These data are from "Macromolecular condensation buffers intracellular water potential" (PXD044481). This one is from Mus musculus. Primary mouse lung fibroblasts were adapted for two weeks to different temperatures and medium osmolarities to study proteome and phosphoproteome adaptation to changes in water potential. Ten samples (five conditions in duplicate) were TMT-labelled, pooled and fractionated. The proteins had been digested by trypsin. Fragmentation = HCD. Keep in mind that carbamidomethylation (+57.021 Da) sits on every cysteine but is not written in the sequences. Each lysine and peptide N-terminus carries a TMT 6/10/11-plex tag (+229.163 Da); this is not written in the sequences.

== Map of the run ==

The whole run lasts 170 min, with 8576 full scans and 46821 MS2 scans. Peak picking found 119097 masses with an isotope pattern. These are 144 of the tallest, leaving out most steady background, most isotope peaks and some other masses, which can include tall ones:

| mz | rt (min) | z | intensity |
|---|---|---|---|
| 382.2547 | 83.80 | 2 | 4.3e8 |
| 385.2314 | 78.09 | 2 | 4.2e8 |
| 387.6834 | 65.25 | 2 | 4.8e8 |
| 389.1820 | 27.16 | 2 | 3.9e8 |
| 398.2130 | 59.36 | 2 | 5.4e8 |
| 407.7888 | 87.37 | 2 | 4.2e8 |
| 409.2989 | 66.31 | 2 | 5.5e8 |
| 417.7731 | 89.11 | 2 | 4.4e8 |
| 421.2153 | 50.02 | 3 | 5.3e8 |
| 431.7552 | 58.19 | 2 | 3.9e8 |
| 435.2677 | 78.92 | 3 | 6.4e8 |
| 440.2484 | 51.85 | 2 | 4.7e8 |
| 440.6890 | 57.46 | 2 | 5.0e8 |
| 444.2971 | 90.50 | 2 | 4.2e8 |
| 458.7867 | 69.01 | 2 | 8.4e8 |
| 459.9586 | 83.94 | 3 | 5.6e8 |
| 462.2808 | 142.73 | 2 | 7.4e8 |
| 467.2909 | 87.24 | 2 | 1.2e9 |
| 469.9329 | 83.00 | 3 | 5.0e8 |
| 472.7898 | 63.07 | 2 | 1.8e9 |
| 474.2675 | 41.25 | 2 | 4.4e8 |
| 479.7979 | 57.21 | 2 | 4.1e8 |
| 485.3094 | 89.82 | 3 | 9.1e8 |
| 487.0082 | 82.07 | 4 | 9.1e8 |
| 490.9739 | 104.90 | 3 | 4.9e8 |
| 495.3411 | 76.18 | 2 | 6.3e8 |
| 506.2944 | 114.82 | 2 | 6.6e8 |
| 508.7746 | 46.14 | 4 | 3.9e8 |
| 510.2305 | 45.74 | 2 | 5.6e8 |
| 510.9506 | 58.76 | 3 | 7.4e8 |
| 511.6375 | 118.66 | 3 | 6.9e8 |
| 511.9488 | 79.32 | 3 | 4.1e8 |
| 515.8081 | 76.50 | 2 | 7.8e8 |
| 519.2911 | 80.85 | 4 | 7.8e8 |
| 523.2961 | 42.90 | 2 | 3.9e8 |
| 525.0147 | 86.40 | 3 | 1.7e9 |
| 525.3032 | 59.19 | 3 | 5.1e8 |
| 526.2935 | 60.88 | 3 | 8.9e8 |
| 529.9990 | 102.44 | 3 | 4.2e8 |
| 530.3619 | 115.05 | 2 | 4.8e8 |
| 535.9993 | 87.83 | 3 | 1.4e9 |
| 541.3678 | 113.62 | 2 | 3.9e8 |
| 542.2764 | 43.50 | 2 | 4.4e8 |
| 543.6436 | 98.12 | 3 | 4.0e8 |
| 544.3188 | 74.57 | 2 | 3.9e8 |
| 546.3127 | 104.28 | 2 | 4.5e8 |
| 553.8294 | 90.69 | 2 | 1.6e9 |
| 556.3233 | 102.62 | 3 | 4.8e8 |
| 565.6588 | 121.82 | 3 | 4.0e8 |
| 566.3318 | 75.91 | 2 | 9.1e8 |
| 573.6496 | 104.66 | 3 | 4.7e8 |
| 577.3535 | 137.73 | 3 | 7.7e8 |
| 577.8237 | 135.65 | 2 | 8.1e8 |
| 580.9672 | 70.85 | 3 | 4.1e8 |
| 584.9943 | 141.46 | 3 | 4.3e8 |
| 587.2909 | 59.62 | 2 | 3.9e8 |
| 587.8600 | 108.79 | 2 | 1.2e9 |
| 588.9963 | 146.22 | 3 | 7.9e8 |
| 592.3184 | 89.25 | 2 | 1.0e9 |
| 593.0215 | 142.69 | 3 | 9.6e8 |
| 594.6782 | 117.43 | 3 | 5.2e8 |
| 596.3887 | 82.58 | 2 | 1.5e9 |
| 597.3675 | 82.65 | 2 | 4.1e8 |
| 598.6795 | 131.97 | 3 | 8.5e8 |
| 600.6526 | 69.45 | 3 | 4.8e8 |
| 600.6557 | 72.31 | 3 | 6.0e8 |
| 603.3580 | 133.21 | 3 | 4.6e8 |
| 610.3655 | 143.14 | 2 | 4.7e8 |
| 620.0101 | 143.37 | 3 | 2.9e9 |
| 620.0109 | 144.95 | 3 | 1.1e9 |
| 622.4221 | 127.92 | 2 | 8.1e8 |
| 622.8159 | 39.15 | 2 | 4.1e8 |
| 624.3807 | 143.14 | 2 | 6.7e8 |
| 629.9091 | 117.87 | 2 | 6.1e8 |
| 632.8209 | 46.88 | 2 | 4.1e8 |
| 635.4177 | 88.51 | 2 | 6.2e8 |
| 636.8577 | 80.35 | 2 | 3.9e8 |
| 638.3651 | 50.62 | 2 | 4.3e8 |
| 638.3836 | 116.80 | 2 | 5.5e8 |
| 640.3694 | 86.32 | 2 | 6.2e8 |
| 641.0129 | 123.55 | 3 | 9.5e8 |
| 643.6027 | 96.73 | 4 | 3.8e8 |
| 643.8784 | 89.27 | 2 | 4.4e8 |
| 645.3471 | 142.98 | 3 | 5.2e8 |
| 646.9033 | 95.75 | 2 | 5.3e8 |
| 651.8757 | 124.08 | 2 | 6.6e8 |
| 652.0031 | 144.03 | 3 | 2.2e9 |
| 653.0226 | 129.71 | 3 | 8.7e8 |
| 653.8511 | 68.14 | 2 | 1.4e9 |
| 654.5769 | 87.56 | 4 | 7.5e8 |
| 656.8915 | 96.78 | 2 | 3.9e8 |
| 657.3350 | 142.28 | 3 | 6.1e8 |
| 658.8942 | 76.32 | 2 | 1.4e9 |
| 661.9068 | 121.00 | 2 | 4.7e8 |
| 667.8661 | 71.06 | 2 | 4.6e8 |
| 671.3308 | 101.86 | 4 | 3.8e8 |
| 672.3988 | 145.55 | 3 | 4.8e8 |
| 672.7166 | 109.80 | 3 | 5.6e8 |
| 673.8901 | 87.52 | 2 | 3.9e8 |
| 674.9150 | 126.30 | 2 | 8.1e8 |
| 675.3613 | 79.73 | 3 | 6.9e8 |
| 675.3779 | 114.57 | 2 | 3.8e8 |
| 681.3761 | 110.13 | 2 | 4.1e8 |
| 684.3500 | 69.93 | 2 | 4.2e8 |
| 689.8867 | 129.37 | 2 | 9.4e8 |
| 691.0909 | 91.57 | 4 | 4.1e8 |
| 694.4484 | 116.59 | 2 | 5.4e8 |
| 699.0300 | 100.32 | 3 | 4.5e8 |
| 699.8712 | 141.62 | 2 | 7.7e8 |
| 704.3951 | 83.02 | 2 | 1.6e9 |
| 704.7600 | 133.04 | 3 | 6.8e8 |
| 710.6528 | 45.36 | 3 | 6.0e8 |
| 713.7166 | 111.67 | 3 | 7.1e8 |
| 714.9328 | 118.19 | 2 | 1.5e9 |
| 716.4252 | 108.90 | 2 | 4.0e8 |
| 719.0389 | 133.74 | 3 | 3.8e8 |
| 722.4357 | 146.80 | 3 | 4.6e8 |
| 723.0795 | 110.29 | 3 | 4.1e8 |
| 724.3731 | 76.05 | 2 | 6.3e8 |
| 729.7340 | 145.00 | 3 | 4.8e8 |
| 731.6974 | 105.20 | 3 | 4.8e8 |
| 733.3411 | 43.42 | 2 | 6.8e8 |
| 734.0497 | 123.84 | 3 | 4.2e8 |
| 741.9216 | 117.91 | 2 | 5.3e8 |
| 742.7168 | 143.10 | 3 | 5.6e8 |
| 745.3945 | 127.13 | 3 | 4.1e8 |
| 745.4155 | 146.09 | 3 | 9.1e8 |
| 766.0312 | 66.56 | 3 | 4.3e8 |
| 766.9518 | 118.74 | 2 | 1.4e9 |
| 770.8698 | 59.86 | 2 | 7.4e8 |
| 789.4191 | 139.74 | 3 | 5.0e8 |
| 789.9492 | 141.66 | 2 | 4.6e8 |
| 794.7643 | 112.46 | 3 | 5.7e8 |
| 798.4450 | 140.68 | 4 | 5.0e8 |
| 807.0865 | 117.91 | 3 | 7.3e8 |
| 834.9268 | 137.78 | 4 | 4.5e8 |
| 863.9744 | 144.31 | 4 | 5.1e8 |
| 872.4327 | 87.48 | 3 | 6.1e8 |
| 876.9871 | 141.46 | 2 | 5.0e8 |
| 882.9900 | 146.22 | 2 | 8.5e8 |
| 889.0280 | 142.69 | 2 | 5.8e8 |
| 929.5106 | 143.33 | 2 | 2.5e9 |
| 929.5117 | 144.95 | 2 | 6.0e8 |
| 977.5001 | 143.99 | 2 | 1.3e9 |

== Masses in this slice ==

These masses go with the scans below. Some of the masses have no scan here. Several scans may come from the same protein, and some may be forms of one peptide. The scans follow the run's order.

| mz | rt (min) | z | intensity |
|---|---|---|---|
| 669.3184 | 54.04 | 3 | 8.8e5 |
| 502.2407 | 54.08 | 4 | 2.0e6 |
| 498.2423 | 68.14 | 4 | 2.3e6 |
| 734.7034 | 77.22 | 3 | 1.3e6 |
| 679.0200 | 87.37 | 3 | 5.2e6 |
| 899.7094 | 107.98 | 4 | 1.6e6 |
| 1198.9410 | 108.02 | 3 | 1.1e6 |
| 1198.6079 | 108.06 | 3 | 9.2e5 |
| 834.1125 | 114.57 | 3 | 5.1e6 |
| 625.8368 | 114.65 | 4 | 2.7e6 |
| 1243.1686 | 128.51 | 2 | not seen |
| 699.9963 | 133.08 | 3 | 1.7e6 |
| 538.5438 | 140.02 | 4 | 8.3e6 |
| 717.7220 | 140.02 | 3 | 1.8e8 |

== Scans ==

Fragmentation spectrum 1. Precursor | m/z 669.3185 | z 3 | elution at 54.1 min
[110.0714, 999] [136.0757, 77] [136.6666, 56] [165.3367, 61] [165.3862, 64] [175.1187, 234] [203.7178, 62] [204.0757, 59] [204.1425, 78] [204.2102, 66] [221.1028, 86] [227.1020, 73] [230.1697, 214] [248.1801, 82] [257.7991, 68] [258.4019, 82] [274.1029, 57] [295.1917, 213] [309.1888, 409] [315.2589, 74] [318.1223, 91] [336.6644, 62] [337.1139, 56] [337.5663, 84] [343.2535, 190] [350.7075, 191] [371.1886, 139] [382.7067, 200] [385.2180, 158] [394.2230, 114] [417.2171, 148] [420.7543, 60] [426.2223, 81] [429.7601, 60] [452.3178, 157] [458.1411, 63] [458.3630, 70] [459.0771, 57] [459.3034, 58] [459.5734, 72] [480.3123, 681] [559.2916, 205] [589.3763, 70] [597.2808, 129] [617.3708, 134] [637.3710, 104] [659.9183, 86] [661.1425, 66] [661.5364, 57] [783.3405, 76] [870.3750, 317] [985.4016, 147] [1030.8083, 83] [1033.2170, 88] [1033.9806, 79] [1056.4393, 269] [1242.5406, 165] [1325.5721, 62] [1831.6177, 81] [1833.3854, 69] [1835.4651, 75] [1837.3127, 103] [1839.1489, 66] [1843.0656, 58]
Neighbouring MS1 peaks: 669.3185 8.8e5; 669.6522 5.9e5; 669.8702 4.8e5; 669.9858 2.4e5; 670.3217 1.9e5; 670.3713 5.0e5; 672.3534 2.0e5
Assignments: 110.0714 immonium H; 480.3123 b2+; 309.1888 b3++; 870.3750 y7+; 1056.4393 y9+; 175.1187 y1+; 230.1697 cleaved tag; 382.7067 b4++; 343.2535 b1+; 1242.5406 y11+; 452.3178 a2+; 417.2171 b5-H2O++; 985.4016 y8+; 617.3708 b3+; 597.2808 y4+; 318.1223 y2-NH3+; 426.2223 b5++; 136.0757 immonium Y; 783.3405 y6+; 315.2589 a1+; 589.3763 a3+; 1325.5721 y12-CH4SO+; 274.1029 int ADS
Putative IDs:
1) LHHM[+15.9949]SVADSGEYVCR (0.99)
Protein: Basement membrane-specific heparan sulfate proteoglycan core protein (Hspg2, Q05793)

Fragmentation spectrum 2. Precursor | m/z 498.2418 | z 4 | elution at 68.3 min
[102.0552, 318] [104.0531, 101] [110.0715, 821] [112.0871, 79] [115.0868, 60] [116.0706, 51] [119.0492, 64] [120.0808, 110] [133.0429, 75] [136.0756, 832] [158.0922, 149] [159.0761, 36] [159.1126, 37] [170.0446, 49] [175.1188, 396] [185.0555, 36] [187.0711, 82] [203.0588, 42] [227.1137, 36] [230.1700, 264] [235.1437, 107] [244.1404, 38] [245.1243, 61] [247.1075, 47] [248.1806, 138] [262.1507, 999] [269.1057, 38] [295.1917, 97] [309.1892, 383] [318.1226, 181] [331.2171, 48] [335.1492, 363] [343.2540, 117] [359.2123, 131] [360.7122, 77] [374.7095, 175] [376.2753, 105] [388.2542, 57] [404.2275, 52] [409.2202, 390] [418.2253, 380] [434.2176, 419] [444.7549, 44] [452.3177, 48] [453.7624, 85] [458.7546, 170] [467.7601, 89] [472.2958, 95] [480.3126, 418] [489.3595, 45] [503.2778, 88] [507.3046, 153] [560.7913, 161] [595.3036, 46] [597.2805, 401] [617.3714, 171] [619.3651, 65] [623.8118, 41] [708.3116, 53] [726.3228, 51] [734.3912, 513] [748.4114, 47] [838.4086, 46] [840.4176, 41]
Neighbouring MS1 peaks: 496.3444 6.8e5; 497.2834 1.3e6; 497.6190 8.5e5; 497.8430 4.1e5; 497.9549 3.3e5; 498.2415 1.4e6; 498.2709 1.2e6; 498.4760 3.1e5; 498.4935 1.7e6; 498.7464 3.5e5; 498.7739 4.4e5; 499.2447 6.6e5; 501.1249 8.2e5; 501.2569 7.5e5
Relative to scan 1, the neutral mass is about 16.00 Da lighter. Recurring here: scan 1's b1+, b2+, b3+, b3++, y1+ and y4+. Shifted by that mass, divided by the ion's charge: that scan's b4++ to 374.7095, b5++ to 418.2253.
Assignments: 136.0756 immonium Y; 110.0715 immonium H; 434.2176 y3+; 480.3126 b2+; 597.2805 y4+; 175.1188 y1+; 409.2202 b5-H2O++; 309.1892 b3++; 418.2253 b5++; 335.1492 y2+; 102.0552 immonium E; 230.1700 cleaved tag; 318.1226 y2-NH3+; 374.7095 b4++; 617.3714 b3+; 458.7546 b6-H2O++; 560.7913 b8++; 158.0922 y1-NH3+; 343.2540 b1+; 104.0531 immonium M; 467.7601 b6++; 503.2778 b7++; 187.0711 int AD; 112.0871 immonium R-NH3; 133.0429 immonium C(cam); 708.3116 y5-H2O+; 726.3228 y5+; 452.3177 a2+; 748.4114 b4+; 595.3036 b9-H2O++; 623.8118 b10-H2O++; 269.1057 int HM; 159.0761 int AD-CO
Putative IDs:
1) LHHMSVADSGEYVCR (0.99)
Protein: Basement membrane-specific heparan sulfate proteoglycan core protein (Hspg2, Q05793)

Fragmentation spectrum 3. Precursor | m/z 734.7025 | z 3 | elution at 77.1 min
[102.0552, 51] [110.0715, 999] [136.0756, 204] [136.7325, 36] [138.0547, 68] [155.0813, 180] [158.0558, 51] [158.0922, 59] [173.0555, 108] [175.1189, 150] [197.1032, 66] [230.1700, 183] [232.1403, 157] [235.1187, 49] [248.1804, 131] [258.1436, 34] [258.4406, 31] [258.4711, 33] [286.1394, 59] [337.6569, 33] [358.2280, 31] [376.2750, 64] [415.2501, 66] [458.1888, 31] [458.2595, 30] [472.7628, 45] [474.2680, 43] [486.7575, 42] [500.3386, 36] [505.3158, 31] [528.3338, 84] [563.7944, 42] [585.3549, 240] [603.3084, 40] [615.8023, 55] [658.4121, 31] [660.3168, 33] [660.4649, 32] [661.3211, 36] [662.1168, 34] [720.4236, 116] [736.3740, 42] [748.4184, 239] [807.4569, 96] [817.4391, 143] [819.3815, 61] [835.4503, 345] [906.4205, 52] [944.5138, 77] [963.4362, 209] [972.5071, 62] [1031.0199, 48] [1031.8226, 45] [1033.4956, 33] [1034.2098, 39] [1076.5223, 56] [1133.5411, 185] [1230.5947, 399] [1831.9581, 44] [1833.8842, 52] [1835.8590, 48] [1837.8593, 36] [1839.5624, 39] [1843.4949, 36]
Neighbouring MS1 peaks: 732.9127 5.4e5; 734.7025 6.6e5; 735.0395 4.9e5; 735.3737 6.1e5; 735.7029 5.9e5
Assignments: 110.0715 immonium H; 1230.5947 y12+; 835.4503 b7+; 585.3549 b5+; 748.4184 b6+; 963.4362 y9+; 136.0756 immonium Y; 1133.5411 y11+; 230.1700 cleaved tag; 155.0813 int PG; 232.1403 y2+; 175.1189 y1+; 817.4391 b7-H2O+; 720.4236 a6+; 807.4569 a7+; 528.3338 b4+; 944.5138 a8+; 415.2501 b3+; 972.5071 b8+; 819.3815 y7+; 158.0922 y1-NH3+; 1076.5223 y10+; 615.8023 y12++; 906.4205 y8+; 102.0552 immonium E; 235.1187 int HP; 474.2680 y4+; 563.7944 b10++; 486.7575 b8++; 603.3084 y5+; 500.3386 a4+; 258.1436 int LGS; 358.2280 b2+
Putative IDs:
1) GAGLGYSHPGLGSSEEIEGR (0.99)
Protein: RNA binding motif protein 6 (Rbm6, S4R1W5)

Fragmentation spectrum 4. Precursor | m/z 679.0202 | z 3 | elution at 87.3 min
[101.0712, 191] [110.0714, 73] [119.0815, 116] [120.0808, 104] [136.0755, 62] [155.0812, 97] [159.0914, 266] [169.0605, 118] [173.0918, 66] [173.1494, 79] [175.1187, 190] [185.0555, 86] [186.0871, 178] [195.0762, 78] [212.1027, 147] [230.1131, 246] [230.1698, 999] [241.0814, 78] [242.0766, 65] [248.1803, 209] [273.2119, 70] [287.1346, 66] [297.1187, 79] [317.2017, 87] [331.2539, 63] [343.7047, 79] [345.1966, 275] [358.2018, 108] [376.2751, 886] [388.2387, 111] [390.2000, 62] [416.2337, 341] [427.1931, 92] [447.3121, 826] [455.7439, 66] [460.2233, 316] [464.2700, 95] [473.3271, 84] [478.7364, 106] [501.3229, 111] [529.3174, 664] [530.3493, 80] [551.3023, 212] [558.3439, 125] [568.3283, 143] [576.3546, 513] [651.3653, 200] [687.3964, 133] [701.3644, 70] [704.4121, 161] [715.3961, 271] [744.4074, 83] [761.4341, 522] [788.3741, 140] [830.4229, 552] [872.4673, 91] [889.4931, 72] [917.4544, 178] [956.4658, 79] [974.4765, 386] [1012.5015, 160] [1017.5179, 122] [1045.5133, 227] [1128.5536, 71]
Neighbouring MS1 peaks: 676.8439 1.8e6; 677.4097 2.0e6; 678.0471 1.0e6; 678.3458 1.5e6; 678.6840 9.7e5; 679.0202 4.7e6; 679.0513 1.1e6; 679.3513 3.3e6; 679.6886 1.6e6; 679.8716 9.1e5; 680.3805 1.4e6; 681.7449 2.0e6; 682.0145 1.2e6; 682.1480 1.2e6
Assignments: 230.1698 cleaved tag; 376.2751 y1+; 447.3121 y2+; 529.3174 b3+; 830.4229 b5+; 761.4341 y5+; 576.3546 y3+; 974.4765 b7+; 416.2337 b2+; 715.3961 b4+; 159.0914 immonium W; 230.1131 int TQ; 1045.5133 b8+; 101.0712 immonium Q; 186.0871 int QG; 917.4544 b6+; 704.4121 y4+; 212.1027 int TQ-H2O; 558.3439 y3-H2O+; 1017.5179 a8+; 501.3229 a3+; 388.2387 a2+; 155.0812 int AT-H2O; 872.4673 y6-NH3+; 744.4074 y5-NH3+; 956.4658 b7-H2O+; 343.7047 y4-H2O++; 889.4931 y6+; 1128.5536 b9-H2O+; 173.0918 int AT; 287.1346 int TQG
Putative IDs:
1) GELWDSGATQGQEAK (0.99)
Protein: WASH complex subunit 2 (Washc2, Q6PGL7)

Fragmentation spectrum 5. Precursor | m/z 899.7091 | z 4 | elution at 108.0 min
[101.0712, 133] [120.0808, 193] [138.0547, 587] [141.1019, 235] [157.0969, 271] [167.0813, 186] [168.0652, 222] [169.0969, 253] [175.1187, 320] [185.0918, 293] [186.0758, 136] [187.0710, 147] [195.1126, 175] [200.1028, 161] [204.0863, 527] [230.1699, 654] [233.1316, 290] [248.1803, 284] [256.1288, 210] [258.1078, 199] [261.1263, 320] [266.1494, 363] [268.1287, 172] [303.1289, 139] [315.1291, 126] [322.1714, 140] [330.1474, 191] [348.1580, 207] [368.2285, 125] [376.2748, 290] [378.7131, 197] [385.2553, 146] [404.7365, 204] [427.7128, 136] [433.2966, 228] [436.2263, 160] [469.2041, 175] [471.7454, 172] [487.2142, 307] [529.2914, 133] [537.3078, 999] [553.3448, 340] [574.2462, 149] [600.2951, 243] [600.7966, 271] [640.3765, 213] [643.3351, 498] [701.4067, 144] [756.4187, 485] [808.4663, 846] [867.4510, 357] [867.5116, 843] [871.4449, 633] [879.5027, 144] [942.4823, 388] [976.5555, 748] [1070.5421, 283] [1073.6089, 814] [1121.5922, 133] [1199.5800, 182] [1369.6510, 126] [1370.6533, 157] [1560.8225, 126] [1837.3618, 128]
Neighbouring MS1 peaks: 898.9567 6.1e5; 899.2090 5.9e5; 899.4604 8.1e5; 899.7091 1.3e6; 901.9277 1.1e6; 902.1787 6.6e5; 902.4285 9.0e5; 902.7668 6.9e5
Assignments: 537.3078 y11++; 808.4663 y8+; 1073.6089 y11+; 976.5555 y10+; 230.1699 cleaved tag; 871.4449 b6+; 643.3351 b4+; 756.4187 b5+; 942.4823 b7+; 266.1494 int PPA; 553.3448 y5+; 175.1187 y1+; 261.1263 int IM[+15.9949]; 487.2142 int PSTNS; 185.0918 int SP; 233.1316 int IM[+15.9949]-CO; 1070.5421 b8+; 157.0969 int SP-CO; 169.0969 int PA; 141.1019 int PA-CO; 640.3765 y6+; 256.1288 int PAS; 348.1580 int SIM[+15.9949]; 404.7365 y8++; 258.1078 int QE; 330.1474 int SIM[+15.9949]-H2O; 167.0813 int SP-H2O; 1199.5800 b9+; 195.1126 int PP; 200.1028 int AQ; 1370.6533 b11-H2O+ 13C; 187.0710 int DA; 385.2553 y3+; 879.5027 y9+; 303.1289 int STN; 101.0712 immonium Q; 529.2914 b3+; 315.1291 int DAQ; 1369.6510 b11-H2O+; 368.2285 y3-NH3+
Putative IDs:
1) ANNNIDAQETSIM[+15.9949]ISVSPSTNSPPAPASPAPIR selected as M+3 (0.60)
2) ANNNIDAQETSIMISVSP[+15.9949]STNSPPAPASPAPIR selected as M+3 (0.25)
Protein: Basement membrane-specific heparan sulfate proteoglycan core protein (Hspg2, Q05793)

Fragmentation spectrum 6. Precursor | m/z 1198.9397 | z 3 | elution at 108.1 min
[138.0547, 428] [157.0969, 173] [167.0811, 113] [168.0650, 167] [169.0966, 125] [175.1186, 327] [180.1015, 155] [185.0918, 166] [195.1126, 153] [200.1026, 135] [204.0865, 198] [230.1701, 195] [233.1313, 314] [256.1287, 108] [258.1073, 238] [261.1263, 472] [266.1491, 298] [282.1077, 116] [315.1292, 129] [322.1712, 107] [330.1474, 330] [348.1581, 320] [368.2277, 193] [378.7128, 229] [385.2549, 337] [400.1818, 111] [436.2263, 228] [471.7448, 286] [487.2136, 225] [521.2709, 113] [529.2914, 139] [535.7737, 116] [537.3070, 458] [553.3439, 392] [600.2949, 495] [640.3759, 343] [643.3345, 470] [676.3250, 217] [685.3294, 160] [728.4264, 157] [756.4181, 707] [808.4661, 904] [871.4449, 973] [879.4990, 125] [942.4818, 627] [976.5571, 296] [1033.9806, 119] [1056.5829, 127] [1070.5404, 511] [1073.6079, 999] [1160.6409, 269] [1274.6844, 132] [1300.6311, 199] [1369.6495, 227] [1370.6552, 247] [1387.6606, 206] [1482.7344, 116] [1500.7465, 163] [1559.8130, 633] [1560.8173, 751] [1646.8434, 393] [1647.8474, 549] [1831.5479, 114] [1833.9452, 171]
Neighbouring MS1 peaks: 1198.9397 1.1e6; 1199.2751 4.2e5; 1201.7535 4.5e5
Assignments: 1073.6079 y11+; 871.4449 b6+; 808.4661 y8+; 1560.8173 y16+ 13C; 756.4181 b5+; 1559.8130 y16+; 942.4818 b7+; 1647.8474 y17+ 13C; 1070.5404 b8+; 261.1263 int IM[+15.9949]; 643.3345 b4+; 537.3070 y11++; 1646.8434 y17+; 553.3439 y5+; 640.3759 y6+; 385.2549 y3+; 330.1474 int SIM[+15.9949]-H2O; 175.1186 y1+; 348.1581 int SIM[+15.9949]; 233.1313 int IM[+15.9949]-CO; 266.1491 int PPA; 976.5571 y10+; 1160.6409 y12+; 1370.6552 b11-H2O+ 13C; 258.1073 int QE; 1369.6495 b11-H2O+; 487.2136 int PSTNS; 1387.6606 b11+; 1300.6311 b10+; 230.1701 cleaved tag; 368.2277 y3-NH3+; 157.0969 int SP-CO; 185.0918 int SP; 1500.7465 b12+; 728.4264 a5+; 195.1126 int PP; 529.2914 b3+; 200.1026 int AQ; 1274.6844 y13+; 315.1292 int DAQ; 1056.5829 y11-NH3+; 169.0966 int PA; 879.4990 y9+; 1482.7344 b12-H2O+; 167.0811 int SP-H2O; 521.2709 int PPAPAS; 400.1818 int PSTN; 256.1287 int PAS
Putative IDs:
1) ANNNIDAQETSIM[+15.9949]ISVSPSTNSPPAPASPAPIR selected as M+2 (0.98)
Protein: Basement membrane-specific heparan sulfate proteoglycan core protein (Hspg2, Q05793)

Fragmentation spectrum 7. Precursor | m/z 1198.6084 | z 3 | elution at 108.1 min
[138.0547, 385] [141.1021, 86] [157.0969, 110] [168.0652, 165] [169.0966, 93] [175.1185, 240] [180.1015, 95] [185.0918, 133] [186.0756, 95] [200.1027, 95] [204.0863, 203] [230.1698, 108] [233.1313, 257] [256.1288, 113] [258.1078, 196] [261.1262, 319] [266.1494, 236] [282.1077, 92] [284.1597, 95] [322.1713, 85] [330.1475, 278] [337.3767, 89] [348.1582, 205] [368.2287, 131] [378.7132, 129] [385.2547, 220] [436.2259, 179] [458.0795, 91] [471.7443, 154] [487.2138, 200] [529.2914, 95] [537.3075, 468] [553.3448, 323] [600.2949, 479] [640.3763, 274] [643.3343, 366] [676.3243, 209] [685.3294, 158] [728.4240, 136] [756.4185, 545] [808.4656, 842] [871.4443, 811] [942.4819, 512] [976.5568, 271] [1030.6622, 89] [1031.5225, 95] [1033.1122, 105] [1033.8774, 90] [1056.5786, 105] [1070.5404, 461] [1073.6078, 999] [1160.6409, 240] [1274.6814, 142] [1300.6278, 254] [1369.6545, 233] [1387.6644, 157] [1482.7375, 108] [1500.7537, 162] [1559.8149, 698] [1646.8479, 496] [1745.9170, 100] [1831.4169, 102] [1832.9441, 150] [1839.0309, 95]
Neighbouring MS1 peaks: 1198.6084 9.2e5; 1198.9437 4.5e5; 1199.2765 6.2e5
Assignments: 1073.6078 y11+; 808.4656 y8+; 871.4443 b6+; 1559.8149 y16+; 756.4185 b5+; 942.4819 b7+; 1646.8479 y17+; 537.3075 y11++; 1070.5404 b8+; 643.3343 b4+; 553.3448 y5+; 261.1262 int IM[+15.9949]; 330.1475 int SIM[+15.9949]-H2O; 640.3763 y6+; 976.5568 y10+; 233.1313 int IM[+15.9949]-CO; 1300.6278 b10+; 1160.6409 y12+; 175.1185 y1+; 266.1494 int PPA; 1369.6545 b11-H2O+; 385.2547 y3+; 348.1582 int SIM[+15.9949]; 487.2138 int PSTNS; 258.1078 int QE; 1500.7537 b12+; 1387.6644 b11+; 1832.9441 y19+; 1274.6814 y13+; 728.4240 a5+; 185.0918 int SP; 368.2287 y3-NH3+; 256.1288 int PAS; 157.0969 int SP-CO; 1482.7375 b12-H2O+; 230.1698 cleaved tag; 1056.5786 y11-NH3+; 1745.9170 y18+; 529.2914 b3+; 284.1597 int VSP; 200.1027 int AQ; 169.0966 int PA; 141.1021 int PA-CO
Putative IDs:
1) ANNNIDAQETSIM[+15.9949]ISVSPSTNSPPAPASPAPIR selected as M+1 (0.99)
Protein: Basement membrane-specific heparan sulfate proteoglycan core protein (Hspg2, Q05793)

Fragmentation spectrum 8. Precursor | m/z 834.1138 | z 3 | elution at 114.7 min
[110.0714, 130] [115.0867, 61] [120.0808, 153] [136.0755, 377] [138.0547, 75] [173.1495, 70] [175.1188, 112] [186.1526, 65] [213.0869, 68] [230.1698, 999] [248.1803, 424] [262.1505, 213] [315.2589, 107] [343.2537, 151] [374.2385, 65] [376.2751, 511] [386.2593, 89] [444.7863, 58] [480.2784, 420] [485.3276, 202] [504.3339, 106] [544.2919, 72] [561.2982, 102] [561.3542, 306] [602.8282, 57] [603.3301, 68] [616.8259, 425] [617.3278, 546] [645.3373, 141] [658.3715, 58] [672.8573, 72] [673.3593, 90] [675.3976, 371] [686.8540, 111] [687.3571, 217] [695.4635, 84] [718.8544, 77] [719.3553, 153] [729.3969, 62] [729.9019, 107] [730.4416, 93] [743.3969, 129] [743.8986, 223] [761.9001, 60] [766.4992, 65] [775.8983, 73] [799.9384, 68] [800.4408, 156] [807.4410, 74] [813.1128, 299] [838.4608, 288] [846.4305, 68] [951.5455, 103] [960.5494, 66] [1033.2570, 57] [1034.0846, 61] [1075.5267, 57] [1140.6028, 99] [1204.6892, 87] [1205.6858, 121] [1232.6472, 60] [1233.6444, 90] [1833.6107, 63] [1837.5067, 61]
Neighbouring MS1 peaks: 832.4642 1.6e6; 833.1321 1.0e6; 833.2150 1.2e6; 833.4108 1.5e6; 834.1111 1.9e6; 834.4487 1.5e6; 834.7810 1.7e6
Assignments: 230.1698 cleaved tag; 617.3278 b9++ 13C; 376.2751 y1+; 616.8259 b9++; 480.2784 b6++; 136.0755 immonium Y; 675.3976 y4+; 561.3542 y3+; 838.4608 y5+; 120.0808 immonium F; 343.2537 b1+; 645.3373 b10++; 1205.6858 y9-CH4SO+ 13C; 315.2589 a1+; 504.3339 y2+; 951.5455 y6+; 730.4416 b4-NH3+; 1233.6444 b9+ 13C; 1204.6892 y9-CH4SO+; 718.8544 b11++; 374.2385 b4++; 1232.6472 b9+; 658.3715 y4-NH3+
Putative IDs:
1) ITFRPDSADGM[+15.9949]LLYNGQK (0.99)
Protein: Basement membrane-specific heparan sulfate proteoglycan core protein (Hspg2, Q05793)

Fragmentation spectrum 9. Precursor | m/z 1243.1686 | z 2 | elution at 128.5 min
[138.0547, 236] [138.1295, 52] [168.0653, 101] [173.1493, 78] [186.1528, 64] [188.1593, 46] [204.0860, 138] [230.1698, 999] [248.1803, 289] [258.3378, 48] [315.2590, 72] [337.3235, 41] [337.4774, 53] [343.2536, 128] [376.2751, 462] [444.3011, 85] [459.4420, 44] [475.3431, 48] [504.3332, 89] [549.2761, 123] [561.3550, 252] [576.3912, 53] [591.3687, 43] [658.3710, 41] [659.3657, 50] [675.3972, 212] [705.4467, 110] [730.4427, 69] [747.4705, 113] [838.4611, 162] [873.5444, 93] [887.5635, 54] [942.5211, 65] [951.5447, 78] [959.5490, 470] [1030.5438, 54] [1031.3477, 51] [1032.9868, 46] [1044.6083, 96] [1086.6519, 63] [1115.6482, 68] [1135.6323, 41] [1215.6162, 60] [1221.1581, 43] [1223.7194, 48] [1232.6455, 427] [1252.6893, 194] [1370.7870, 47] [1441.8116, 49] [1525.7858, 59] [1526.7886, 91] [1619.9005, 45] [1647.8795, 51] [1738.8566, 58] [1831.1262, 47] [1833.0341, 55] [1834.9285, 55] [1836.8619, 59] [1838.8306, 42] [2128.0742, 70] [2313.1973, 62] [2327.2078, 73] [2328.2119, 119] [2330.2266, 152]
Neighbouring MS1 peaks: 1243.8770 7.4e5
Assignments: 230.1698 cleaved tag; 959.5490 b6+; 376.2751 y1+; 1232.6455 b9+; 561.3550 y3+; 675.3972 y4+; 1252.6893 y9+; 838.4611 y5+; 343.2536 b1+; 747.4705 b4+; 1526.7886 y12+ 13C; 504.3332 y2+; 444.3011 b2+; 951.5447 y6+; 315.2590 a1+; 730.4427 b4-NH3+; 942.5211 b6-NH3+; 1215.6162 b9-NH3+; 1525.7858 y12+; 591.3687 b3+; 658.3710 y4-NH3+
Putative IDs:
1) ITFRPDSADGMLLYNGQK selected as M+1 (0.99)
Protein: Basement membrane-specific heparan sulfate proteoglycan core protein (Hspg2, Q05793)

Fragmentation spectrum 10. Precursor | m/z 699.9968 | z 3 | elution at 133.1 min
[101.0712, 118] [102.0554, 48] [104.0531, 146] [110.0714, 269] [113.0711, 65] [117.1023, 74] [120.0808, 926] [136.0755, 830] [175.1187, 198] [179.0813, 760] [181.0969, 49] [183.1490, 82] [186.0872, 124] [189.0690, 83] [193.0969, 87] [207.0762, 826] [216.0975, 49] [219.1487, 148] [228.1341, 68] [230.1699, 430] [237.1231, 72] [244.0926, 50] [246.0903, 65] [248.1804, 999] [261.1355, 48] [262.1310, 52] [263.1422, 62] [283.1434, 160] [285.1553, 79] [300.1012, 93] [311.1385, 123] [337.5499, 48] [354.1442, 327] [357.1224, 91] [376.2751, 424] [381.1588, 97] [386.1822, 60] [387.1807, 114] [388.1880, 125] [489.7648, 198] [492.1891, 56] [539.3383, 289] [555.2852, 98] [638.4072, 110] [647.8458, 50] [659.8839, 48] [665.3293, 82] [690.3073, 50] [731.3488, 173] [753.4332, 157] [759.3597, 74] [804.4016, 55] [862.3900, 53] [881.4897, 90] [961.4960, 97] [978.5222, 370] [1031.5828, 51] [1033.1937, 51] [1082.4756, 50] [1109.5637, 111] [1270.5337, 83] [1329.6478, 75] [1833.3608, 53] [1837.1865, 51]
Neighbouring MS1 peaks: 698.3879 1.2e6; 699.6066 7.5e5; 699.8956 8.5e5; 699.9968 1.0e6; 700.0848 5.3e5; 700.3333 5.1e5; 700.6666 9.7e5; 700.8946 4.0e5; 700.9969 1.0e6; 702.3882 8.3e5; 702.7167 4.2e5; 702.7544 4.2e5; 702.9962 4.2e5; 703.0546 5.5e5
Assignments: 136.0755 immonium Y; 230.1699 cleaved tag; 175.1187 y1+; 104.0531 immonium M; 101.0712 immonium Q; 759.3597 b11++; 690.3073 y11++
Putative IDs:
1) MSRDAQQDLQDQDYR (0.55)
2) NSSGGGESRSSSRGGGGESR selected as M+1 (0.10)
Protein: RNA binding motif protein 6 (Rbm6, S4R1W5), if the peptide is right

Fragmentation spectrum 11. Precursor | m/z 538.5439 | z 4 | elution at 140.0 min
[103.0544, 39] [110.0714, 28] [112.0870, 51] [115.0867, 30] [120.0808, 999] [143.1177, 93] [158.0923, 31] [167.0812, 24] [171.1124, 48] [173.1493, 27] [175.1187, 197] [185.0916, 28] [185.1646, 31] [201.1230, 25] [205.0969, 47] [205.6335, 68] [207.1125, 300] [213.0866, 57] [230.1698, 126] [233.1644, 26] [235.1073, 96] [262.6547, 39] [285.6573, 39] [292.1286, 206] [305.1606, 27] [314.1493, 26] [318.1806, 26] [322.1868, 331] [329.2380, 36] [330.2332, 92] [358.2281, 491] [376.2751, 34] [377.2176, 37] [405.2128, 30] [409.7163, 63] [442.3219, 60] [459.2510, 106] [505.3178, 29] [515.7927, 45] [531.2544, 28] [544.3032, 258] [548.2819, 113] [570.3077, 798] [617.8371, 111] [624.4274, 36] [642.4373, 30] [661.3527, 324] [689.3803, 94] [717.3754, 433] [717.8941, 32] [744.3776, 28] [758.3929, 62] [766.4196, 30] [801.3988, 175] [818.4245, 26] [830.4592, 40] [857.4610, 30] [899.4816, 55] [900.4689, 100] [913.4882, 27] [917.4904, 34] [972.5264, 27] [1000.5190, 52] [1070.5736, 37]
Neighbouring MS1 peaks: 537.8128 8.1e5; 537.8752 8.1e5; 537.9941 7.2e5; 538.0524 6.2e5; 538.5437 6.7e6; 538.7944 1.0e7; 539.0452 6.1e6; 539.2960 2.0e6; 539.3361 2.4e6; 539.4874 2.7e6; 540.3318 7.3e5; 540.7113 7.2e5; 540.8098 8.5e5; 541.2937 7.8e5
Assignments: 120.0808 immonium F; 570.3077 b3+; 358.2281 b1+; 717.3754 b4+; 322.1868 y2+; 661.3527 y12++; 207.1125 int SF-CO; 544.3032 y10++; 292.1286 int SFG; 175.1187 y1+; 801.3988 y7-NH3+; 230.1698 cleaved tag; 548.2819 y4+; 617.8371 y11++; 459.2510 y8++; 900.4689 b6-NH3+; 235.1073 int SF; 689.3803 a4+; 143.1177 int GL-CO; 330.2332 a1+; 409.7163 y7++; 213.0866 int PD; 899.4816 b6-H2O+; 112.0870 immonium R-NH3; 171.1124 int GL; 205.0969 int FG; 515.7927 y9++; 830.4592 b5+; 1070.5736 y10-NH3+; 917.4904 b6+; 717.8941 y13++; 158.0923 y1-NH3+; 405.2128 int ISFG; 185.0916 int PD-CO; 744.3776 y6-NH3+; 531.2544 y4-NH3+; 305.1606 y2-NH3+; 318.1806 int FGL; 818.4245 y7+; 201.1230 int IS
Putative IDs:
1) QPDFISFGLVGGRPEFR (0.99)
Protein: Basement membrane-specific heparan sulfate proteoglycan core protein (Hspg2, Q05793)

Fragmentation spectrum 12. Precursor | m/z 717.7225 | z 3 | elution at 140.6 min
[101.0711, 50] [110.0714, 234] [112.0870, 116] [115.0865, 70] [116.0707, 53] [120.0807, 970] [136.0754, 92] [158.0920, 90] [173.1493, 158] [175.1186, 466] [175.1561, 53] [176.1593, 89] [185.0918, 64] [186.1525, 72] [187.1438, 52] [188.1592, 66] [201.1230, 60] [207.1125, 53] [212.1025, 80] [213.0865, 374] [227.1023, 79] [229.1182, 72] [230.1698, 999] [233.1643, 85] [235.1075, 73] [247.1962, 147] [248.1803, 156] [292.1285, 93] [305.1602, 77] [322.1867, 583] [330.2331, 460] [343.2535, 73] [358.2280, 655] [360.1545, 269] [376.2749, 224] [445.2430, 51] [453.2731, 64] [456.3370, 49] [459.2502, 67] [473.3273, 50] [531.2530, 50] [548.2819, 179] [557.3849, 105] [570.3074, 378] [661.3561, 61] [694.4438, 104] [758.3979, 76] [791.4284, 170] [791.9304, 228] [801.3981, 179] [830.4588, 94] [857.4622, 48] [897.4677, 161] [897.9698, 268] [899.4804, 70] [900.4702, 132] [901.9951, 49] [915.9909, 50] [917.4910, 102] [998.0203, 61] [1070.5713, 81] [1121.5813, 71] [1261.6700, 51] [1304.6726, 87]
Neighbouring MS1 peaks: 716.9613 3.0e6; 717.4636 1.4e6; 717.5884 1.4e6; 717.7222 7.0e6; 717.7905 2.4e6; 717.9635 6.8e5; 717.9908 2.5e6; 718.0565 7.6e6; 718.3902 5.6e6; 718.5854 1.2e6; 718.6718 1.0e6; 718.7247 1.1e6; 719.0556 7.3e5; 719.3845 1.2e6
The same neutral mass as scan 11, at another charge. The peaks in common include that scan's b3+, b5+, b6+, y1+, y2+, y4+, y8++ and y12++.
Assignments: 230.1698 cleaved tag; 120.0807 immonium F; 358.2280 b1+; 322.1867 y2+; 175.1186 y1+; 330.2331 a1+; 570.3074 b3+; 213.0865 int PD; 360.1545 int PDF; 897.9698 y16++ 13C; 791.9304 y14++ 13C; 801.3981 y7-NH3+; 548.2819 y4+; 791.4284 y14++; 897.4677 y16++; 900.4702 b6-NH3+; 112.0870 immonium R-NH3; 917.4910 b6+; 830.4588 b5+; 292.1285 int SFG; 158.0920 y1-NH3+; 1304.6726 y12-NH3+; 1070.5713 y10-NH3+; 227.1023 int PE; 305.1602 y2-NH3+; 235.1075 int SF; 1121.5813 b8+; 899.4804 b6-H2O+; 459.2502 y8++; 185.0918 int PD-CO; 661.3561 y12++; 201.1230 int IS; 207.1125 int SF-CO; 531.2530 y4-NH3+; 101.0711 immonium Q
Putative IDs:
1) QPDFISFGLVGGRPEFR (0.99)
Protein: Basement membrane-specific heparan sulfate proteoglycan core protein (Hspg2, Q05793)

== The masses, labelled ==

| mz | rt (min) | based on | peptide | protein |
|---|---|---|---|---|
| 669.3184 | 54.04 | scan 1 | LHHM[+15.9949]SVADSGEYVCR | Hspg2 |
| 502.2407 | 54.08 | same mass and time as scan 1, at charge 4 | LHHM[+15.9949]SVADSGEYVCR | Hspg2 |
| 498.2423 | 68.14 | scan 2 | LHHMSVADSGEYVCR | Hspg2 |
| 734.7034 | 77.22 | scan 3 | GAGLGYSHPGLGSSEEIEGR | Rbm6 |
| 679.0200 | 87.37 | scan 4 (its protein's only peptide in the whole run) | GELWDSGATQGQEAK | Washc2 (rests on one peptide) |
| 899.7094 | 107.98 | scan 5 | ANNNIDAQETSIM[+15.9949]ISVSPSTNSPPAPASPAPIR selected as M+3 (site uncertain) | Hspg2 |
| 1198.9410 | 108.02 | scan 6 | ANNNIDAQETSIM[+15.9949]ISVSPSTNSPPAPASPAPIR selected as M+2 | Hspg2 |
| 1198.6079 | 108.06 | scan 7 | ANNNIDAQETSIM[+15.9949]ISVSPSTNSPPAPASPAPIR selected as M+1 | Hspg2 |
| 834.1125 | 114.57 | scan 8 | ITFRPDSADGM[+15.9949]LLYNGQK | Hspg2 |
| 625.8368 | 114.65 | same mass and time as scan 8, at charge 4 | ITFRPDSADGM[+15.9949]LLYNGQK | Hspg2 |
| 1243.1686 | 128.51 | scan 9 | ITFRPDSADGMLLYNGQK selected as M+1 | Hspg2 |
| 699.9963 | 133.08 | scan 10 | MSRDAQQDLQDQDYR (uncertain) | Rbm6, if the peptide is right |
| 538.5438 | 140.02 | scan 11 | QPDFISFGLVGGRPEFR | Hspg2 |
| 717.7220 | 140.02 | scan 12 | QPDFISFGLVGGRPEFR | Hspg2 |

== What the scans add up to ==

- Scans 1, 2, 5, 6, 7, 8, 9, 11 and 12: 4 peptides of Basement membrane-specific heparan sulfate proteoglycan core protein (Hspg2, Q05793). These scans cover residues 2008-2055, 3011-3028 and 3038-3054 of its 3707 residues.